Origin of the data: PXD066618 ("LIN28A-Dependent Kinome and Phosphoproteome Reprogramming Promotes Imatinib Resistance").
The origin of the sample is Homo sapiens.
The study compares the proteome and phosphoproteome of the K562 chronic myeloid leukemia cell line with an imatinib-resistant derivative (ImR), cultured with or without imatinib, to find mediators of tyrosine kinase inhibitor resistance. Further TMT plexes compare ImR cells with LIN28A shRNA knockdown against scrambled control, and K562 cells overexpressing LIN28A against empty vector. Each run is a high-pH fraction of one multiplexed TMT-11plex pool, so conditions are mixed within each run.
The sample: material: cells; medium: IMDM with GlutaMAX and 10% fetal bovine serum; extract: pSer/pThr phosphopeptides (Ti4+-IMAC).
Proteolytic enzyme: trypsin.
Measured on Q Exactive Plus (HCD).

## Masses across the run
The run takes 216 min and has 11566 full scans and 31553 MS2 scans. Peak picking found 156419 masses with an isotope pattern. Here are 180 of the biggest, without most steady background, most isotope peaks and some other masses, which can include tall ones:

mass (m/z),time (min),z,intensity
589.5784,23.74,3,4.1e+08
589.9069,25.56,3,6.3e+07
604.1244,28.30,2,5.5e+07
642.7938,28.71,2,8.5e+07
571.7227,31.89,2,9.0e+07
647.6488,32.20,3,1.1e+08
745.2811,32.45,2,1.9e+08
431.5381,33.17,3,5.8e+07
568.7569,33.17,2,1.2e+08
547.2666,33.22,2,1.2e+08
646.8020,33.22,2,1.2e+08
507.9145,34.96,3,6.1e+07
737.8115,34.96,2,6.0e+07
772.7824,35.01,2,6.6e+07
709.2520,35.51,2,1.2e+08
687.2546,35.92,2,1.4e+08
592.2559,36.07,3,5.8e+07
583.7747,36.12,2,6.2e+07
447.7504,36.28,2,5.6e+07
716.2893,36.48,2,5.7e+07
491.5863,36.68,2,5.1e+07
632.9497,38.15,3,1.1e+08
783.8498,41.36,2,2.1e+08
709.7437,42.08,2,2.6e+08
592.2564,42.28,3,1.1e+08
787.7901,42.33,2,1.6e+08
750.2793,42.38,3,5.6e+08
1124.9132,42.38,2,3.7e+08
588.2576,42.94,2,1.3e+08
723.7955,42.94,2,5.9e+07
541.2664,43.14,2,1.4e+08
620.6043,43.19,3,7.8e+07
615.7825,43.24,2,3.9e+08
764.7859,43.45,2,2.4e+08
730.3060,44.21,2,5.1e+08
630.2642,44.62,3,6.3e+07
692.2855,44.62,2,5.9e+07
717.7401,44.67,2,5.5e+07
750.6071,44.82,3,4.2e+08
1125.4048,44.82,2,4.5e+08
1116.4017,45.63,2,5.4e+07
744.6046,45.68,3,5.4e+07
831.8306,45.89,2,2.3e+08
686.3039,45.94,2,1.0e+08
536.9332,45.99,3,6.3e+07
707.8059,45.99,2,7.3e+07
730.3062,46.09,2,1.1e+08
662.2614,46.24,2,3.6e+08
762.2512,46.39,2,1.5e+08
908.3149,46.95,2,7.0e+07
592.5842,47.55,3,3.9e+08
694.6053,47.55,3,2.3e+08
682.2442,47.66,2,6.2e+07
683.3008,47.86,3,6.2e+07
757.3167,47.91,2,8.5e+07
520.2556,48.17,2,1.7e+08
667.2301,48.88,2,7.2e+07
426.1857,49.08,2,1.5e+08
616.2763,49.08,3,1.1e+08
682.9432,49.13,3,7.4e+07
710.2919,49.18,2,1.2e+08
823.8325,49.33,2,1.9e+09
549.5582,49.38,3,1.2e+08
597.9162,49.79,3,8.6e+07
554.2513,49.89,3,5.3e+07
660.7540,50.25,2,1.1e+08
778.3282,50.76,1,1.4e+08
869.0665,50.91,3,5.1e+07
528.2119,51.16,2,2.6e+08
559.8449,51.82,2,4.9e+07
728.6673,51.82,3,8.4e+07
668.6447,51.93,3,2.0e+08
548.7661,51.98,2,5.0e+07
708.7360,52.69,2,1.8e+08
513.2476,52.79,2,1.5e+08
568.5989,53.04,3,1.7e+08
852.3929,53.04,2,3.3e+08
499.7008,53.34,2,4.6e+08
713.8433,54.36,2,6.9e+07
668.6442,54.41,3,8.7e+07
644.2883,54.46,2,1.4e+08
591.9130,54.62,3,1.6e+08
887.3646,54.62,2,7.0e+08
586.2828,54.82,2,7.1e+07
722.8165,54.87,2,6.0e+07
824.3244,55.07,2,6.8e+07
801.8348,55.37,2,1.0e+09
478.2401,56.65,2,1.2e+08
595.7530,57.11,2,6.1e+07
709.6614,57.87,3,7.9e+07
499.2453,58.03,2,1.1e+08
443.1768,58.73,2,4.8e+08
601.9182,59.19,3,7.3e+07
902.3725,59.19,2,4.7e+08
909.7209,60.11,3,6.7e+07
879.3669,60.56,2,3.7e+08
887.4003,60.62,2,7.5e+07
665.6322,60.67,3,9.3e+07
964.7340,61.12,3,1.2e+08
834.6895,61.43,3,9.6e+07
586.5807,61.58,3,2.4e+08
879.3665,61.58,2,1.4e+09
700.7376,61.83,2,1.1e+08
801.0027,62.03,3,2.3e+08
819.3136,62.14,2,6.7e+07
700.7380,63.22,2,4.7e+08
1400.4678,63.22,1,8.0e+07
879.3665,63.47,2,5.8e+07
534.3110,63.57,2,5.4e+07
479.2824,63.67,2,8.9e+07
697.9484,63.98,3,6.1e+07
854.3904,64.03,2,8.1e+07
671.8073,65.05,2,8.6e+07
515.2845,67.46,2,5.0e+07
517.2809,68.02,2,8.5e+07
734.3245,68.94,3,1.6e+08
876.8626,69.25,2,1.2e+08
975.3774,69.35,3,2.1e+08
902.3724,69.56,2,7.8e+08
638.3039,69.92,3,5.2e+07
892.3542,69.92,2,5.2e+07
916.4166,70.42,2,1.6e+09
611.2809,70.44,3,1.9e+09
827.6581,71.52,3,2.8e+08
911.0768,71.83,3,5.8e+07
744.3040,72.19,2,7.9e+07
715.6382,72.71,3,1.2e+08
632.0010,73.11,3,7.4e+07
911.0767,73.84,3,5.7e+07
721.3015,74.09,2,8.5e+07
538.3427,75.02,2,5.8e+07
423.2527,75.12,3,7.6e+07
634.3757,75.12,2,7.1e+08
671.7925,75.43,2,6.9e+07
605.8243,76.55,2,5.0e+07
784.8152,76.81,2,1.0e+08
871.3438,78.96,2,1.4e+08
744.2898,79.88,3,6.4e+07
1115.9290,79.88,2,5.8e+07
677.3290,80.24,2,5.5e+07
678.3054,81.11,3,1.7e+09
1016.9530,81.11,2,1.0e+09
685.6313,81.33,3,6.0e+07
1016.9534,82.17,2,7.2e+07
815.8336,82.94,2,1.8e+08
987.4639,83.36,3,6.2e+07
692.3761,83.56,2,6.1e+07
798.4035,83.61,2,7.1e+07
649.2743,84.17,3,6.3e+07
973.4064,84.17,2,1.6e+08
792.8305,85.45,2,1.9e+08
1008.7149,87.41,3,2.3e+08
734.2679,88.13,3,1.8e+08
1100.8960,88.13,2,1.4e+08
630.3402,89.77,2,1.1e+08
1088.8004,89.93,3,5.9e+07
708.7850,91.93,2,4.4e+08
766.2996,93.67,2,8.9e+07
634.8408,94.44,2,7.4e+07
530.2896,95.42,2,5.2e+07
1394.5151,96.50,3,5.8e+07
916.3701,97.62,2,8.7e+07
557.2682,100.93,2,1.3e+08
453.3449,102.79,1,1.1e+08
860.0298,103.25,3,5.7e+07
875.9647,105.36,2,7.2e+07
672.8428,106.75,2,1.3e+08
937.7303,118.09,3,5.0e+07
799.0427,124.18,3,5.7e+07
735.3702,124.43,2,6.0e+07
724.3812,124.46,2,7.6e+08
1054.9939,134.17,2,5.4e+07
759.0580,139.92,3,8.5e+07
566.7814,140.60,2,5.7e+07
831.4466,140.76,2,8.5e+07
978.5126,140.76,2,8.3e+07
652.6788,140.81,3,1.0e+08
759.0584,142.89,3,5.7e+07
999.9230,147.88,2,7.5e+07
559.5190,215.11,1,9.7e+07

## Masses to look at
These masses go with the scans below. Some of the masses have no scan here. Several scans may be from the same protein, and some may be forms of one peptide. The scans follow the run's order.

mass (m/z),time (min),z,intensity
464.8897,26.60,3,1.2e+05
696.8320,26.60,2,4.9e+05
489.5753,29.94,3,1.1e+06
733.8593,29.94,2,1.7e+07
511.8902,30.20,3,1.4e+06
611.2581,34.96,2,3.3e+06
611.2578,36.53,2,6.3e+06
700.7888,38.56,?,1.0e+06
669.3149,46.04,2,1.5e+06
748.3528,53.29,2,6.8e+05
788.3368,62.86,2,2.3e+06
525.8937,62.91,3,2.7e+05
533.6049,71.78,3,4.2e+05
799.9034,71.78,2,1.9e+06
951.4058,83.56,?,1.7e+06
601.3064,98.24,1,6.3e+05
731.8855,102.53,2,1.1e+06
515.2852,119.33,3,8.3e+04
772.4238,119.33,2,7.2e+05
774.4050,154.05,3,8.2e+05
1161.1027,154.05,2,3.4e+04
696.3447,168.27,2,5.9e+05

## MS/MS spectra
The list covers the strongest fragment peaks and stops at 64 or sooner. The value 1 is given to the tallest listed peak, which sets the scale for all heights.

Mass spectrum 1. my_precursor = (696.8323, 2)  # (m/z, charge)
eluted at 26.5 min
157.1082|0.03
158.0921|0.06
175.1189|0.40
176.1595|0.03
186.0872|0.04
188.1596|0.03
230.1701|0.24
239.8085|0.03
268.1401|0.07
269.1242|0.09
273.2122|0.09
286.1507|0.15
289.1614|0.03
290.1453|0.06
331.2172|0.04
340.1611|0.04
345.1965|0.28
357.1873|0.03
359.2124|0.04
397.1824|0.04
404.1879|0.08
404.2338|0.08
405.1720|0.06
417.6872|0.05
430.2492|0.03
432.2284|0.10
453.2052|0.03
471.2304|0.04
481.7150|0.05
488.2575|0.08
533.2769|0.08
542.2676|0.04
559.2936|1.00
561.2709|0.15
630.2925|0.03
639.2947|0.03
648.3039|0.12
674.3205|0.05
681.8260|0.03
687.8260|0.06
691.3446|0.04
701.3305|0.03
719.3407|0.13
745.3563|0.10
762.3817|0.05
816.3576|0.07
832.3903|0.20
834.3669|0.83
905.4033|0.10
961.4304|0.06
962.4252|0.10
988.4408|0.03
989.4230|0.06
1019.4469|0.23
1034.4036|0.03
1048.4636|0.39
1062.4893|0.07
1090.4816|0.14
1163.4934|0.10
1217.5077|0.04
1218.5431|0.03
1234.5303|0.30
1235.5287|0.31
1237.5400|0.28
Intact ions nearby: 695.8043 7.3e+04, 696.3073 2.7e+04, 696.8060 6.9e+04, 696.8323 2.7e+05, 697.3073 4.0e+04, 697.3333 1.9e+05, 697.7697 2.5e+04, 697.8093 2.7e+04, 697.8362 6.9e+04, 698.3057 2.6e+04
Likeliest peptide: (tmt)-DSESADAGGAQR [0.99]
Fragment assignments: y1-H2O = 157.1082, y1-NH3 = 158.0921, y1 = 175.1189, int(AGG) = 186.0872, tag ion = 230.1701, y2-NH3 = 286.1507, b1 = 345.1965, y3-NH3 = 357.1873, a2 = 404.2338, b2 = 432.2284, y5-NH3 = 471.2304, y5 = 488.2575, a3 = 533.2769, y6-NH3 = 542.2676, y6 = 559.2936, b3 = 561.2709, b4-H2O = 630.2925, b4 = 648.3039, y7 = 674.3205, parent-H2O²⁺ = 687.8260, a5 = 691.3446, b5-H2O = 701.3305, b5 = 719.3407, y8 = 745.3563, b6-H2O = 816.3576, y9 = 832.3903, b6 = 834.3669, b7 = 905.4033, y10 = 961.4304, b8 = 962.4252, b9 = 1019.4469, y11 = 1048.4636, a10 = 1062.4893, b10 = 1090.4816, b11 = 1218.5431

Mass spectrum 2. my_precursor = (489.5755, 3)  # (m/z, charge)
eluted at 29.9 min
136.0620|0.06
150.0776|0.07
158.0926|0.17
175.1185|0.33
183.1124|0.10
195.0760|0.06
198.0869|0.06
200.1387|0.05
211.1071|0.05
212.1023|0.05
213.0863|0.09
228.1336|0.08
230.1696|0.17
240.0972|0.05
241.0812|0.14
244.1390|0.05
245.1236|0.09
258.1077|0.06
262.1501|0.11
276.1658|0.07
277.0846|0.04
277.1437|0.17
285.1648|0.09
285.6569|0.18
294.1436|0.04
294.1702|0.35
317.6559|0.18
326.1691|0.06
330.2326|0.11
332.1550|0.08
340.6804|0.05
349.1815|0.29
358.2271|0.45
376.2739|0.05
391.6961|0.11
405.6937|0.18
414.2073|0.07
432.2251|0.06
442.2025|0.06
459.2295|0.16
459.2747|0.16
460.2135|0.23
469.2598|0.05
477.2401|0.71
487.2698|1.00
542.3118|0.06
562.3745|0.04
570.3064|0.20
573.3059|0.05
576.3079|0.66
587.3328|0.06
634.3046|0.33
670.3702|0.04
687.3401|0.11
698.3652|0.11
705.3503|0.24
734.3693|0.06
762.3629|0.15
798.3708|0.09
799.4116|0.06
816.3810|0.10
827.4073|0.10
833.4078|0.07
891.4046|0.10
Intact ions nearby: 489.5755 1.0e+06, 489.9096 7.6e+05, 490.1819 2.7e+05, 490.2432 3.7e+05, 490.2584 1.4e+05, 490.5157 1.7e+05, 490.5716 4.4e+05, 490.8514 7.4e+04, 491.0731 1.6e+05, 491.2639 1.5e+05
Likeliest peptide: (tmt)-QEM(ox)QEVQSSR [0.99]
Fragment assignments: y1-NH3 = 158.0926, y1 = 175.1185, int(VQ-CO) = 200.1387, int(VQ) = 228.1336, tag ion = 230.1696, int(QE-H2O) = 240.0972, y2-H2O = 244.1390, y2-NH3 = 245.1236, int(QE) = 258.1077, y2 = 262.1501, int(EM(ox)) = 277.0846, a1 = 330.2326, y3-NH3 = 332.1550, y3 = 349.1815, b1 = 358.2271, y4-H2O = 459.2295, a2 = 459.2747, y4-NH3 = 460.2135, b2-H2O = 469.2598, y4 = 477.2401, b2 = 487.2698, b3-CH4SO = 570.3064, y5 = 576.3079, b3 = 634.3046, y6-H2O = 687.3401, b4-CH4SO = 698.3652, y6 = 705.3503, a4 = 734.3693, b4 = 762.3629, y7-NH3 = 816.3810, b5-CH4SO = 827.4073, y7 = 833.4078, b5 = 891.4046

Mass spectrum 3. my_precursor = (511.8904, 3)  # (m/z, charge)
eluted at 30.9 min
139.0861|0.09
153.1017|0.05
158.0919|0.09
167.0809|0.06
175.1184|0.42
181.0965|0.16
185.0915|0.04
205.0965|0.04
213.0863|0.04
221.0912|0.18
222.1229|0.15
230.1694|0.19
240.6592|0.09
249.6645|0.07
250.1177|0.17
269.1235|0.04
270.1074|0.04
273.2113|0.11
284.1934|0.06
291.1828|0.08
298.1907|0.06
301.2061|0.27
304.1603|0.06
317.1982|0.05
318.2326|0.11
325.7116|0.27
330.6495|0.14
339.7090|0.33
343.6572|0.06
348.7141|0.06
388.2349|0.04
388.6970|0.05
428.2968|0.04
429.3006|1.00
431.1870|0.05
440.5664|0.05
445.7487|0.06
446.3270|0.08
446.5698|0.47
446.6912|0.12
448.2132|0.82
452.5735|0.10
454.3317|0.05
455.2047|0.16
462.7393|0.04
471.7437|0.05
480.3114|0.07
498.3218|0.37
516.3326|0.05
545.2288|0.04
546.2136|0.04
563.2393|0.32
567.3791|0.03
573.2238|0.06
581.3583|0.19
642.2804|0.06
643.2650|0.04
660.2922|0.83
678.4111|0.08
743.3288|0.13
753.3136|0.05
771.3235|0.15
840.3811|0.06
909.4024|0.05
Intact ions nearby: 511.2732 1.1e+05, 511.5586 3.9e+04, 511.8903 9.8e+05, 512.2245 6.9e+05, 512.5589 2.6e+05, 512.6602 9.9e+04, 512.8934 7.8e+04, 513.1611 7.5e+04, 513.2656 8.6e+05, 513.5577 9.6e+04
Likeliest peptide: none found

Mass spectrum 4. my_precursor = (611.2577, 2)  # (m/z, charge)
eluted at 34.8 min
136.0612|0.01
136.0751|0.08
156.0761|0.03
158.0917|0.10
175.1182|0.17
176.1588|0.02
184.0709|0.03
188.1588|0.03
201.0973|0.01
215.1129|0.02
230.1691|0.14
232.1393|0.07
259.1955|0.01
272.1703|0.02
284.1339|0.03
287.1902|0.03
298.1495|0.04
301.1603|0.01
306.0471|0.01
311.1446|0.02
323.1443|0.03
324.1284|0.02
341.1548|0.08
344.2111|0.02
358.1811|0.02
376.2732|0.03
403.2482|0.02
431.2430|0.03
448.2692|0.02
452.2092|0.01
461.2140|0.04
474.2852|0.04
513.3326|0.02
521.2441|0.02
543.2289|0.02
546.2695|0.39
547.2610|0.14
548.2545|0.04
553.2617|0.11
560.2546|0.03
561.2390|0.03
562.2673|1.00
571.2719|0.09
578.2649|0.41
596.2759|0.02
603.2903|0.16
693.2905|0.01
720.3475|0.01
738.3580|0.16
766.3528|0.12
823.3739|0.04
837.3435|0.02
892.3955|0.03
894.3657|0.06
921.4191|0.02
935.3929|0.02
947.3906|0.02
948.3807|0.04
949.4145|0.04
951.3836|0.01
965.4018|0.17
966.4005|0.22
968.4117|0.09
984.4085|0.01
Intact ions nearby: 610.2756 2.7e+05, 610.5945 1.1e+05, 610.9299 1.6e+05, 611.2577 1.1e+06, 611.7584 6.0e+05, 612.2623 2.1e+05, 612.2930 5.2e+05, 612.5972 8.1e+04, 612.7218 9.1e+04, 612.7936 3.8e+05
Likeliest peptide: (tmt)-GGSDGYGS(ph)GR [0.99]
Fragment assignments: Imm-Y = 136.0751, y1-NH3 = 158.0917, y1 = 175.1182, y2-NH3 = 215.1129, tag ion = 230.1691, y2 = 232.1393, a1 = 259.1955, b1 = 287.1902, y3-H3PO4 = 301.1603, b2 = 344.2111, y4-H3PO4 = 358.1811, a3 = 403.2482, b3 = 431.2430, y5-H3PO4 = 521.2441, b4 = 546.2695, parent-H3PO4²⁺ = 562.2673, y6-H3PO4 = 578.2649, b5 = 603.2903, y7-H3PO4 = 693.2905, a6 = 738.3580, b6 = 766.3528, b7 = 823.3739, y9-H3PO4 = 837.3435, b8-H3PO4 = 892.3955, b9-H3PO4 = 949.4145

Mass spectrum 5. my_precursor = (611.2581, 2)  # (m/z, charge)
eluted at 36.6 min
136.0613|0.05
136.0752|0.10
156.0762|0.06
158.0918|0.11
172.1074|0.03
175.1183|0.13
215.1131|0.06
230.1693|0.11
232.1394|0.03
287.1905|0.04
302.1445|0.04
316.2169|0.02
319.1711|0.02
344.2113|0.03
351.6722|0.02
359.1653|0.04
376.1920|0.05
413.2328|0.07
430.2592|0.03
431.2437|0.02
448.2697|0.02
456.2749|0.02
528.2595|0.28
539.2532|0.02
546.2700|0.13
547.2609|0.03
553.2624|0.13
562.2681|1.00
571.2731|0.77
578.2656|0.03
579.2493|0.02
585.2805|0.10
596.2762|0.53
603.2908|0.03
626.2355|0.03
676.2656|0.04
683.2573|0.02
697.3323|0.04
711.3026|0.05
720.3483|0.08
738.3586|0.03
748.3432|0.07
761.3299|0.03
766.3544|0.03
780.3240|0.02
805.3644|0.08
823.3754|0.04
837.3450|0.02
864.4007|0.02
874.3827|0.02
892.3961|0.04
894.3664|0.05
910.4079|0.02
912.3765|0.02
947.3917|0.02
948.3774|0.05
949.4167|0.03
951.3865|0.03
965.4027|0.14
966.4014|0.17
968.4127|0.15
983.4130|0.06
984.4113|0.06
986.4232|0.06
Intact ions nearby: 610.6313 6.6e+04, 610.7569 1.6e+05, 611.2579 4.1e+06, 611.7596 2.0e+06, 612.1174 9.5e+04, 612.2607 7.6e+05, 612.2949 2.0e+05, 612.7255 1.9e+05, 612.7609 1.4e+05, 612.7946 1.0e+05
Same precursor as scan 4, but 2 min later. A modification may sit on another residue here, which would move the fragments between the two sites. Shared peaks include scan 4's b1, b2, y1 and y2.
Likeliest peptide: (tmt)-GGS(ph)DGYGSGR [0.99]
Fragment assignments: Imm-Y = 136.0752, y1-NH3 = 158.0918, y1 = 175.1183, y2-NH3 = 215.1131, tag ion = 230.1693, y2 = 232.1394, b1 = 287.1905, y3-NH3 = 302.1445, a2 = 316.2169, y3 = 319.1711, b2 = 344.2113, y4-NH3 = 359.1653, y4 = 376.1920, b3-H3PO4 = 413.2328, b4-H3PO4 = 528.2595, y5 = 539.2532, parent-H3PO4²⁺ = 562.2681, y6-H2O = 578.2656, y6-NH3 = 579.2493, b5-H3PO4 = 585.2805, y6 = 596.2762, b4 = 626.2355, b5 = 683.2573, y7 = 711.3026, b6-H3PO4 = 748.3432, y8-H3PO4 = 780.3240, b7-H3PO4 = 805.3644, y9-H3PO4 = 837.3450, b8-H3PO4 = 892.3961, b9-H3PO4 = 949.4167

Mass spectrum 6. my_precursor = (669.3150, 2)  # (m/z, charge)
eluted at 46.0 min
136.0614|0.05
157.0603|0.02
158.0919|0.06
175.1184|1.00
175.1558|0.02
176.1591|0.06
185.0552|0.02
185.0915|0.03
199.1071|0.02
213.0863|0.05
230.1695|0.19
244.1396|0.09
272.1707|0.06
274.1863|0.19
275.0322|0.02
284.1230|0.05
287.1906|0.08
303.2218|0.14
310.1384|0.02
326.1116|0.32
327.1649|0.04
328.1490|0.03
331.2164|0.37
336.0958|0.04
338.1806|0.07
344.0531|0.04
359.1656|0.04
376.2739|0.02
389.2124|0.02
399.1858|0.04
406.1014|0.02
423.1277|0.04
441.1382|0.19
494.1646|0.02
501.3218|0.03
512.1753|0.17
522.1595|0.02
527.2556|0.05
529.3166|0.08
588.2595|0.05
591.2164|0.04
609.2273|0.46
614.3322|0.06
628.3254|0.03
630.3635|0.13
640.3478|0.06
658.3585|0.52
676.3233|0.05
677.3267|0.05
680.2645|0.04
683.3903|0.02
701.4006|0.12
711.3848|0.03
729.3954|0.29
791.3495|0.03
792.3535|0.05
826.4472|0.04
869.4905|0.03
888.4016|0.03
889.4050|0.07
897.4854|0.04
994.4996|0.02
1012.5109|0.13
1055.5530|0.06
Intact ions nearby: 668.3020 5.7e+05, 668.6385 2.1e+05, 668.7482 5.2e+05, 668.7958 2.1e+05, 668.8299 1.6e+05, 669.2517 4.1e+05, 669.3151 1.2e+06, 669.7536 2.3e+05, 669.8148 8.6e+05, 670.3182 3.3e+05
Likeliest peptide: (tmt)-TPTEAPADC(triox)R [0.90]
Fragment assignments: y1-NH3 = 158.0919, y1 = 175.1184, int(PT) = 199.1071, tag ion = 230.1695, int(PAD) = 284.1230, a1 = 303.2218, int(PTE-H2O) = 310.1384, y2 = 326.1116, int(PTE) = 328.1490, b1 = 331.2164, int(PTEA) = 399.1858, y3-H2O = 423.1277, y3 = 441.1382, y4-H2O = 494.1646, a3 = 501.3218, y4 = 512.1753, b3 = 529.3166, y5-H2O = 591.2164, y5 = 609.2273, a4 = 630.3635, b4-H2O = 640.3478, b4 = 658.3585, y6 = 680.2645, a5 = 701.4006, b5-H2O = 711.3848, b5 = 729.3954, b6 = 826.4472, a7 = 869.4905, b7 = 897.4854, b8-H2O = 994.4996, b8 = 1012.5109

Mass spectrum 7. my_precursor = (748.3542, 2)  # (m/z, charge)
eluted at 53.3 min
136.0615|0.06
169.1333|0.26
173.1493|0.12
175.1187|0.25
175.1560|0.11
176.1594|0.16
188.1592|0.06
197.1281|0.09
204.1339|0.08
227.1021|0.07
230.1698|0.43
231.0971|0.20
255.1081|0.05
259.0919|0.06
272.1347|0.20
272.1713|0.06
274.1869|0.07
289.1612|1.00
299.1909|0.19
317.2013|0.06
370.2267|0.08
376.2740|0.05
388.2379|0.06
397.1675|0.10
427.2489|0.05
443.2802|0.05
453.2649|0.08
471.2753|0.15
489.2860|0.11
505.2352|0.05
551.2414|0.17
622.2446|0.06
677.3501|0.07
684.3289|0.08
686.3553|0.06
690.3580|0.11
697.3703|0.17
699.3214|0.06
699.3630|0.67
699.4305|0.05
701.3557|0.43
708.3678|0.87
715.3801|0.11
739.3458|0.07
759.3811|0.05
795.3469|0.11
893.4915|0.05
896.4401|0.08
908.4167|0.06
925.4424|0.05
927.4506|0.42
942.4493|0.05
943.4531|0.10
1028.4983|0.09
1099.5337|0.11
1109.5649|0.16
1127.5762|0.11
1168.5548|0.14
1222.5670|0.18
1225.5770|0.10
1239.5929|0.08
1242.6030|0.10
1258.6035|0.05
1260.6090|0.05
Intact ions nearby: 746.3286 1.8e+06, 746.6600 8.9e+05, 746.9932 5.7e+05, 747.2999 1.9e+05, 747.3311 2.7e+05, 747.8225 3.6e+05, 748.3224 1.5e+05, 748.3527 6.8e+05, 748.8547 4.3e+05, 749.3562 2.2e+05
Likeliest peptide: (tmt)-S(ph)ATPEPVTDNR [0.98]
Fragment assignments: int(PV-CO) = 169.1333, y1 = 175.1187, int(PV) = 197.1281, int(PE) = 227.1021, tag ion = 230.1698, y2-NH3 = 272.1347, y2 = 289.1612, b2-H3PO4 = 370.2267, b1 = 397.1675, b3-H3PO4 = 471.2753, y4 = 505.2352, b3-H2O = 551.2414, y6-NH3 = 684.3289, b5-H3PO4 = 697.3703, parent-H3PO4²⁺ = 699.3630, y6 = 701.3557, parent-H2O²⁺ = 739.3458, b5 = 795.3469, b7-H3PO4 = 893.4915, y8 = 927.4506, y9 = 1028.4983, y10 = 1099.5337, b9-H3PO4 = 1109.5649

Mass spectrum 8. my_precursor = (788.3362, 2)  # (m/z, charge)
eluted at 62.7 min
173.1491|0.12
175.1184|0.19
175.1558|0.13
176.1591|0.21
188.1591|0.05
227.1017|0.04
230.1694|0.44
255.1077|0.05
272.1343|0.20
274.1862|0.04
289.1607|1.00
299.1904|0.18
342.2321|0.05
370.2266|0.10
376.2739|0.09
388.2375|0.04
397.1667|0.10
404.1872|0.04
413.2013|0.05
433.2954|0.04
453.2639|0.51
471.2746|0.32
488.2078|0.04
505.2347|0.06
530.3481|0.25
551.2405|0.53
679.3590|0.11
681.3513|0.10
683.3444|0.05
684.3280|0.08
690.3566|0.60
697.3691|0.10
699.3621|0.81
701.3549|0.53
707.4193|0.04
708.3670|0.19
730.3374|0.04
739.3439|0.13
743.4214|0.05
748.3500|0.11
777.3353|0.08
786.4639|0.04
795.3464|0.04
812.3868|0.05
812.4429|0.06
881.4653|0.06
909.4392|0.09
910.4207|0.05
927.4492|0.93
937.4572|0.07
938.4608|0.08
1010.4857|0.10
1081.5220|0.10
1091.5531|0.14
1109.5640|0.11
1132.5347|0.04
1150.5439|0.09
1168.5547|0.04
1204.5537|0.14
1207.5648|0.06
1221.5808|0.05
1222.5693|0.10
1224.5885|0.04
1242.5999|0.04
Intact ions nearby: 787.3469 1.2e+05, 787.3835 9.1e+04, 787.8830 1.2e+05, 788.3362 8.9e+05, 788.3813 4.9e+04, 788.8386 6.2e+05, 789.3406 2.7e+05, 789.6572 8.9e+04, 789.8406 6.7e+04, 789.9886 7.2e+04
Against scan 7, this peptide measures about 79.96 Da heavier. Shared peaks include that scan's b1, y1, y2, y4, y6 and y8.
Likeliest peptide: (tmt)-S(ph)AT(ph)PEPVTDNR [0.99]
Fragment assignments: y1 = 175.1184, int(PE) = 227.1017, tag ion = 230.1694, y2-NH3 = 272.1343, y2 = 289.1607, b2-H3PO4 = 370.2266, b1 = 397.1667, y3 = 404.1872, int(PVTD) = 413.2013, y4-NH3 = 488.2078, y4 = 505.2347, b3-H3PO4 = 551.2405, y6-H2O = 683.3444, y6-NH3 = 684.3280, y6 = 701.3549, parent-H3PO4²⁺ = 739.3439, b5-H3PO4 = 777.3353, y7-H2O = 812.3868, y8-H2O = 909.4392, y8-NH3 = 910.4207, y8 = 927.4492, y9-H3PO4 = 1010.4857, y10-H3PO4 = 1081.5220

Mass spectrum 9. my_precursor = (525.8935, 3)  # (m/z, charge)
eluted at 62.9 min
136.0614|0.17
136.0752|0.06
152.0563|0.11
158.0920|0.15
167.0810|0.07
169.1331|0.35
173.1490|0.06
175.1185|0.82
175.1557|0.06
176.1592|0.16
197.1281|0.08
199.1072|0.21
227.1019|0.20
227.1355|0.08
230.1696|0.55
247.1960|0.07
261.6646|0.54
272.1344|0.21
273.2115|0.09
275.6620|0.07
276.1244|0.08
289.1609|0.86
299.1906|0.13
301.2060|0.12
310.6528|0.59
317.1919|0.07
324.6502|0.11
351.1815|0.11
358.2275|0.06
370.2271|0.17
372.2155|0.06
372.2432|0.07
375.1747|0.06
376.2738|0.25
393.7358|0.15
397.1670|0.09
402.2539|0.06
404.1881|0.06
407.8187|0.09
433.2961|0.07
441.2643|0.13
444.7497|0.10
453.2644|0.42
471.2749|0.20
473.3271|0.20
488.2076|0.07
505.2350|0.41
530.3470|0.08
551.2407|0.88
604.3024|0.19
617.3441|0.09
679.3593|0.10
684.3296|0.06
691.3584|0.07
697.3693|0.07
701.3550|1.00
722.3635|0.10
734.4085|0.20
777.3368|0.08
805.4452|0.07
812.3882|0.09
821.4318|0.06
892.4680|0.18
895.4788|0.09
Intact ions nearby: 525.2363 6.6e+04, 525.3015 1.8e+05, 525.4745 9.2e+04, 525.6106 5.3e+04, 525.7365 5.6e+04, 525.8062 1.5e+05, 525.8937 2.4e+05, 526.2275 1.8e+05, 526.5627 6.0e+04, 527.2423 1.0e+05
Same neutral mass as scan 8, in a different charge state and at about the same time. The peaks in common include scan 8's b1, y1, y2, y3, y4 and y6.
Likeliest peptide: (tmt)-S(ph)AT(ph)PEPVTDNR [0.99]
Fragment assignments: y1-NH3 = 158.0920, int(PV-CO) = 169.1331, y1 = 175.1185, int(PV) = 197.1281, int(PE-CO) = 199.1072, int(PE) = 227.1019, tag ion = 230.1696, y2-NH3 = 272.1344, y2 = 289.1609, y6²⁺ = 351.1815, b2-H3PO4 = 370.2271, b1 = 397.1670, y3 = 404.1881, y4-NH3 = 488.2076, y4 = 505.2350, b3-H3PO4 = 551.2407, y5 = 604.3024, y6-NH3 = 684.3296, y6 = 701.3550, b5-H3PO4 = 777.3368, y7-H2O = 812.3882

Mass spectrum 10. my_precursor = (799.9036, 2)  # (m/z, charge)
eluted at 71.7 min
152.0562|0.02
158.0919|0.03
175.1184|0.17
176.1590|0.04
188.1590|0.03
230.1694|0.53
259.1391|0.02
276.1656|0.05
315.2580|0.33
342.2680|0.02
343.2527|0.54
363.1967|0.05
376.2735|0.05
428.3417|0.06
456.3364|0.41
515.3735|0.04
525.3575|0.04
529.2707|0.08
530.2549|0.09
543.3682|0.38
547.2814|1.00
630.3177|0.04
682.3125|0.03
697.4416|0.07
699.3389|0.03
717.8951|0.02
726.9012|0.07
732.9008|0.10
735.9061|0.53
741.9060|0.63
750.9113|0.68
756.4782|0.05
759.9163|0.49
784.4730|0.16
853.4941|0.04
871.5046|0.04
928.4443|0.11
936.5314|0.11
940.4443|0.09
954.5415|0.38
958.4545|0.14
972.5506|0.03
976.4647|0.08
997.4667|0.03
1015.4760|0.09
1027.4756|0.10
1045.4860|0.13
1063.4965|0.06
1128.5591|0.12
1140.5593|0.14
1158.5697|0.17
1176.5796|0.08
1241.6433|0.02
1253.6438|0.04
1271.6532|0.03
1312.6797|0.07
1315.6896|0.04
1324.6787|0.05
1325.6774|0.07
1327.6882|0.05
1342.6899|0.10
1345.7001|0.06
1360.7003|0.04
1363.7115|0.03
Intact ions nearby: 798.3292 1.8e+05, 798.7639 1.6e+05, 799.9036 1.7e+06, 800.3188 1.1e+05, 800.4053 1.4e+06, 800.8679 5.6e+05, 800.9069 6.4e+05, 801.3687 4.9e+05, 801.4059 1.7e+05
Likeliest peptide: (tmt)-IISPGSST(ph)PSSTR [0.98]
Fragment assignments: y1-NH3 = 158.0919, y1 = 175.1184, tag ion = 230.1694, y2-NH3 = 259.1391, y2 = 276.1656, a1 = 315.2580, b1 = 343.2527, y3 = 363.1967, a2 = 428.3417, b2 = 456.3364, a3 = 515.3735, b3-H2O = 525.3575, y5-H2O = 529.2707, y5-NH3 = 530.2549, b3 = 543.3682, y5 = 547.2814, y6-H3PO4 = 630.3177, b5 = 697.4416, parent-H3PO4²⁺ = 750.9113, a6 = 756.4782, b6 = 784.4730, b7-H2O = 853.4941, b7 = 871.5046, b8-H3PO4 = 954.5415, y10-H3PO4 = 958.4545, y11-H3PO4 = 1045.4860, y12-H3PO4 = 1158.5697

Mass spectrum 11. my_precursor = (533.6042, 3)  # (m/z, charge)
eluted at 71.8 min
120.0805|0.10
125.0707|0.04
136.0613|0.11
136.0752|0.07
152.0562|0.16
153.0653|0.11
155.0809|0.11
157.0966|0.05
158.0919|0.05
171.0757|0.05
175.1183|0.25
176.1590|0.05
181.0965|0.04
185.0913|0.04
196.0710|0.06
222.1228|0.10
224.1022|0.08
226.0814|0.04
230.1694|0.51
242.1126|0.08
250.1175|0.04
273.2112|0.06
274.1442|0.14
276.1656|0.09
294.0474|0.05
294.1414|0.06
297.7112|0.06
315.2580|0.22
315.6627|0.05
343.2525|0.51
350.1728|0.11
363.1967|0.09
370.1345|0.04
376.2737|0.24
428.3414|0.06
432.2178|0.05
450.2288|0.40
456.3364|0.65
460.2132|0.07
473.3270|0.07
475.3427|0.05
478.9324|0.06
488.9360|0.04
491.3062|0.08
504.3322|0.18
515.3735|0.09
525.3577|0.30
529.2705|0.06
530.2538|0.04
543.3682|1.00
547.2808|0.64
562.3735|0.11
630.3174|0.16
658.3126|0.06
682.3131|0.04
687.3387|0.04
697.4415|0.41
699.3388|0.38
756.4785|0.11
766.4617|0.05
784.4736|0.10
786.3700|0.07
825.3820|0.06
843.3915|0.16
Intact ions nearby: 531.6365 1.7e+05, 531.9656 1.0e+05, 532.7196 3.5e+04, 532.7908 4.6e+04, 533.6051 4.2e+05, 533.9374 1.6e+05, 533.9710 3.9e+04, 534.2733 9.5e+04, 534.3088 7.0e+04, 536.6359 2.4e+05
The same neutral mass as scan 10, at another charge and at about the same time. Shared peaks include scan 10's b2, b3, b5, b6, y1, y2, y3 and y5.
Likeliest peptide: (tmt)-IISPGSST(ph)PSSTR [0.95]
Fragment assignments: int(PG) = 155.0809, int(SP-CO) = 157.0966, y1-NH3 = 158.0919, y1 = 175.1183, int(SP) = 185.0913, int(SPG-H2O) = 224.1022, tag ion = 230.1694, int(SPG) = 242.1126, y5²⁺ = 274.1442, y2 = 276.1656, a1 = 315.2580, y6-H3PO4²⁺ = 315.6627, b1 = 343.2525, y3 = 363.1967, a2 = 428.3414, y4-H2O = 432.2178, y4 = 450.2288, b2 = 456.3364, a3 = 515.3735, b3-H2O = 525.3577, y5-H2O = 529.2705, y5-NH3 = 530.2538, b3 = 543.3682, y5 = 547.2808, y6-H3PO4 = 630.3174, b5 = 697.4415, a6 = 756.4785, b6-H2O = 766.4617, b6 = 784.4736

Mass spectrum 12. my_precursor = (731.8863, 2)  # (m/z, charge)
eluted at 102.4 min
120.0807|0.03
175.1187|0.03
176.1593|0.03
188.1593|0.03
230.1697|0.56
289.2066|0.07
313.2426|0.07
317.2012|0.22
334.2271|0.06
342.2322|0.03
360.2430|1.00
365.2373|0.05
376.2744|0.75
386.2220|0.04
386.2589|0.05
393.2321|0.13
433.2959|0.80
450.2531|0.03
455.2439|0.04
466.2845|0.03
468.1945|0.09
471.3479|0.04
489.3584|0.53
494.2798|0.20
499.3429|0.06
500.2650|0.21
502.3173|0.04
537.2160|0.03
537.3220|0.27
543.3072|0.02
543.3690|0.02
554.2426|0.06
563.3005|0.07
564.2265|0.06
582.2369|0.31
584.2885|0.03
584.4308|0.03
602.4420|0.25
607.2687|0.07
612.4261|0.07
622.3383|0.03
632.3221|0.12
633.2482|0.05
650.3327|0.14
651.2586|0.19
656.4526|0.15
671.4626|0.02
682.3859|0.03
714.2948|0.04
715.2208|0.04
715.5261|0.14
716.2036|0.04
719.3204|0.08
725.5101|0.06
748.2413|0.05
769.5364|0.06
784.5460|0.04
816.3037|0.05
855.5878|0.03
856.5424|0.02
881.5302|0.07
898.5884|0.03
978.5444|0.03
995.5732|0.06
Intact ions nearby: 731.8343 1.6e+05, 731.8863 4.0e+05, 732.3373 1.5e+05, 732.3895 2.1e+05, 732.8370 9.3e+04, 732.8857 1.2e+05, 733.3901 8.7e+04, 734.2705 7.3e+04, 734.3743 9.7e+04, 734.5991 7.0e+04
Likeliest peptide: none found

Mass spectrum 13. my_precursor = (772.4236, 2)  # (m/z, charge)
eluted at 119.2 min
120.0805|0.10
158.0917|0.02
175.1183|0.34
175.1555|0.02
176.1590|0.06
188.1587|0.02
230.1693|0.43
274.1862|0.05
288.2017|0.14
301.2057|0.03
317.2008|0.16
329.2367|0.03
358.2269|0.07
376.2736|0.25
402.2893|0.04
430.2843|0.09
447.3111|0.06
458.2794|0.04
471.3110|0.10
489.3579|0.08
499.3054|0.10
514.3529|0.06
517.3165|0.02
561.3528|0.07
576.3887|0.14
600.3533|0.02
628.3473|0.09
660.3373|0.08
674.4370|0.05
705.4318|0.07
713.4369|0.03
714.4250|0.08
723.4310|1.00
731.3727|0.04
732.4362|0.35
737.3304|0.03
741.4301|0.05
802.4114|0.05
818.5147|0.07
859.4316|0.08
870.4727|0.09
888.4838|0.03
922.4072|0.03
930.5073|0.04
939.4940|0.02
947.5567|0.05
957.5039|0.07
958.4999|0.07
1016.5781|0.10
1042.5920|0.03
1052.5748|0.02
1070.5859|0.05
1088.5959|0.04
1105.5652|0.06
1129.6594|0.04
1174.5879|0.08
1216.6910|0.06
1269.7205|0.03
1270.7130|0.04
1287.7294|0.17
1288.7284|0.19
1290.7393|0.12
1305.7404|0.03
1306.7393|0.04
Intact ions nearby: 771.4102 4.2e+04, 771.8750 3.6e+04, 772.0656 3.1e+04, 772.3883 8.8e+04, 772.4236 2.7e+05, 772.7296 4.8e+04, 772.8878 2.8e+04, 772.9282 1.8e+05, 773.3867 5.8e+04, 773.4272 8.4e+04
Likeliest peptide: (tmt)-SLS(ph)ELESLK(tmt) [0.99]
Fragment assignments: tag ion = 230.1693, b1 = 317.2008, y1 = 376.2736, a2 = 402.2893, b2 = 430.2843, y2 = 489.3579, b3-H3PO4 = 499.3054, y3 = 576.3887, b4-H3PO4 = 628.3473, y4 = 705.4318, parent-H3PO4²⁺ = 723.4310, b5-H3PO4 = 741.4301, y5 = 818.5147, b6-H3PO4 = 870.4727, y6 = 947.5567, b7-H3PO4 = 957.5039, b7-H3PO4 M+1 = 958.4999, y7-H3PO4 = 1016.5781, b8-H3PO4 = 1070.5859, y8-H3PO4 = 1129.6594

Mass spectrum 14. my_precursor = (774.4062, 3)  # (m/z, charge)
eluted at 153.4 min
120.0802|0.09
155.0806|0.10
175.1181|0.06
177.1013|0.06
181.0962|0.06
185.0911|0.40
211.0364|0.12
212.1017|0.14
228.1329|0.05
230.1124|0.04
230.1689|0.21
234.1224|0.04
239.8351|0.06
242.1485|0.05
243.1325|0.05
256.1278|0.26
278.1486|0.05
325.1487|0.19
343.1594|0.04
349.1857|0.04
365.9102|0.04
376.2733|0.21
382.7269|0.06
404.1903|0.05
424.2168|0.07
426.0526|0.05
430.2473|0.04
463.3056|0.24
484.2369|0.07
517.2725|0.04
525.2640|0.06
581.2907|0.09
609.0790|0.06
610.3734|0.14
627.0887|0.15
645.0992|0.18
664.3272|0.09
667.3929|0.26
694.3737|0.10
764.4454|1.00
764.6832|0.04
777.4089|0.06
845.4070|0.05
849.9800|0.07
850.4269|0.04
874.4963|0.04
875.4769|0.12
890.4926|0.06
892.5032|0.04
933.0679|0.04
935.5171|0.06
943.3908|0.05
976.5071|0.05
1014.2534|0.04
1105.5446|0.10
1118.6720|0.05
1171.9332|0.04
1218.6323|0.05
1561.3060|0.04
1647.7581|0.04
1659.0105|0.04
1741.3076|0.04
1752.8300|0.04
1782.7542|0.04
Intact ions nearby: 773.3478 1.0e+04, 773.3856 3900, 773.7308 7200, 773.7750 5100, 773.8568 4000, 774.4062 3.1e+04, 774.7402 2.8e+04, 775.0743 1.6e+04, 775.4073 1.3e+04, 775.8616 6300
Likeliest peptide: (ac)-AAASVT(ph)PPGSLELLQPGFSK(tmt) [0.90]; or (ac)-AAAS(ph)VTPPGSLELLQPGFSK(tmt) [0.05]
Fragment assignments, assuming the first: Imm-F = 120.0802, int(PG) = 155.0806, b2 = 185.0911, int(AAS-H2O) = 212.1017, a3 = 228.1329, int(AAS) = 230.1124, tag ion = 230.1689, int(LQ) = 242.1485, int(LE) = 243.1325, b3 = 256.1278, b4-H2O = 325.1487, b4 = 343.1594, y1 = 376.2733, y5²⁺ = 382.7269, b5-H2O = 424.2168, y2 = 463.3056, int(PGSLE) = 484.2369, b6-H3PO4 = 525.2640, int(PPGSLE) = 581.2907, y3 = 610.3734, y4 = 667.3929, y5 = 764.4454, y14²⁺ = 849.9800, y6-H2O = 874.4963, y6-NH3 = 875.4769, y6 = 892.5032, b10-H2O = 943.3908, b11-H3PO4 = 976.5071, b12-H3PO4 = 1105.5446, y8 = 1118.6720, b13-H3PO4 = 1218.6323

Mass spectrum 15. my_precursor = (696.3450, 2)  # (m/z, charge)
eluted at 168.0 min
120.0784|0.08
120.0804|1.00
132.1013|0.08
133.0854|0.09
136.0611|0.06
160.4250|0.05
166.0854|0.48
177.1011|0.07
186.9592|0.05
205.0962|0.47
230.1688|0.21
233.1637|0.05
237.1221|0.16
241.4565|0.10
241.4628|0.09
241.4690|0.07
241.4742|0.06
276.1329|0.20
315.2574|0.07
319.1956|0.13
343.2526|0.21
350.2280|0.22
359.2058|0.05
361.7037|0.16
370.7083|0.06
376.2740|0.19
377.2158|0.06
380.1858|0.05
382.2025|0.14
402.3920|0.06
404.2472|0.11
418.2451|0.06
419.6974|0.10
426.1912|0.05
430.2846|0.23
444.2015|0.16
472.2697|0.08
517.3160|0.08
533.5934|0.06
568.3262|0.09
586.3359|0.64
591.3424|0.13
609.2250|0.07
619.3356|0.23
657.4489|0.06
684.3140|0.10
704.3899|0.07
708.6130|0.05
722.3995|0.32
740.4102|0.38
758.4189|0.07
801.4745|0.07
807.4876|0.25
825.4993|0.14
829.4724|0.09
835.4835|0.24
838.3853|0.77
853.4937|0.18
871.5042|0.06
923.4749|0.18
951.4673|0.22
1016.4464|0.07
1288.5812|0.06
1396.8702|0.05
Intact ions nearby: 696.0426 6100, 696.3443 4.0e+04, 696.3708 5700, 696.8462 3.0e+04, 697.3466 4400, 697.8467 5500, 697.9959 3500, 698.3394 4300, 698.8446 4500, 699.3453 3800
Likeliest peptide: (tmt)-LSSS(ph)PGLFGAF [0.98]
Fragment assignments: Imm-F = 120.0804, y1 = 166.0854, int(FG-CO) = 177.1011, int(FG) = 205.0962, tag ion = 230.1688, y2 = 237.1221, y3-H2O = 276.1329, a1 = 315.2574, b1 = 343.2526, b2 = 430.2846, b3 = 517.3160, b4-H3PO4 = 586.3359, b4 = 684.3140, b6-H3PO4 = 740.4102, b6 = 838.3853, b7-H3PO4 = 853.4937, a7 = 923.4749, b7 = 951.4673

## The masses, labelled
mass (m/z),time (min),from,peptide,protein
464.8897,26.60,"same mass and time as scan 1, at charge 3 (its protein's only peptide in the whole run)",(tmt)-DSESADAGGAQR,SNX9 (rests on one peptide)
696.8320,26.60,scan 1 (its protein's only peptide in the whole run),(tmt)-DSESADAGGAQR,SNX9 (rests on one peptide)
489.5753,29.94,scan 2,(tmt)-QEM(ox)QEVQSSR,HNRNPA2B1
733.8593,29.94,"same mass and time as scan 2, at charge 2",(tmt)-QEM(ox)QEVQSSR,HNRNPA2B1
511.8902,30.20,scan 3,unassigned,-
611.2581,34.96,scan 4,(tmt)-GGSDGYGS(ph)GR,HNRNPA2B1
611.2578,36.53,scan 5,(tmt)-GGS(ph)DGYGSGR,HNRNPA2B1
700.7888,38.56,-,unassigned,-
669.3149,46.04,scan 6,(tmt)-TPTEAPADC(triox)R,HUWE1
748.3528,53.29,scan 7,(tmt)-S(ph)ATPEPVTDNR,RPRD2
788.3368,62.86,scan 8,(tmt)-S(ph)AT(ph)PEPVTDNR,RPRD2
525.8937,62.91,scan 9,(tmt)-S(ph)AT(ph)PEPVTDNR,RPRD2
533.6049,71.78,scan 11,(tmt)-IISPGSST(ph)PSSTR,RPRD2
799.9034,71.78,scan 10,(tmt)-IISPGSST(ph)PSSTR,RPRD2
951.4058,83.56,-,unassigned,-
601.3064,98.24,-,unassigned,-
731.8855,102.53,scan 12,unassigned,-
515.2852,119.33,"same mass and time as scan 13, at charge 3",(tmt)-SLS(ph)ELESLK(tmt),OSBP
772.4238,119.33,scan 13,(tmt)-SLS(ph)ELESLK(tmt),OSBP
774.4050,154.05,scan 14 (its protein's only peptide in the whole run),(ac)-AAASVT(ph)PPGSLELLQPGFSK(tmt) (site uncertain),TRAF2 (rests on one peptide)
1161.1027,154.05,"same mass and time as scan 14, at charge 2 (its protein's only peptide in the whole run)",(ac)-AAASVT(ph)PPGSLELLQPGFSK(tmt) (site uncertain),TRAF2 (rests on one peptide)
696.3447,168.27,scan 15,(tmt)-LSSS(ph)PGLFGAF,RPRD2

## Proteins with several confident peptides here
- Scans 2, 4 and 5: 2 peptides of Heterogeneous nuclear ribonucleoproteins A2/B1 (HNRNPA2B1, P22626). These scans cover residues 191-200 and 229-238 of its 353 residues.
- Scans 7, 8, 9, 10, 11 and 15: 3 peptides of Regulation of nuclear pre-mRNA domain-containing protein 2 (RPRD2, Q5VT52). These scans cover residues 356-366, 756-768 and 906-916 of its 1461 residues.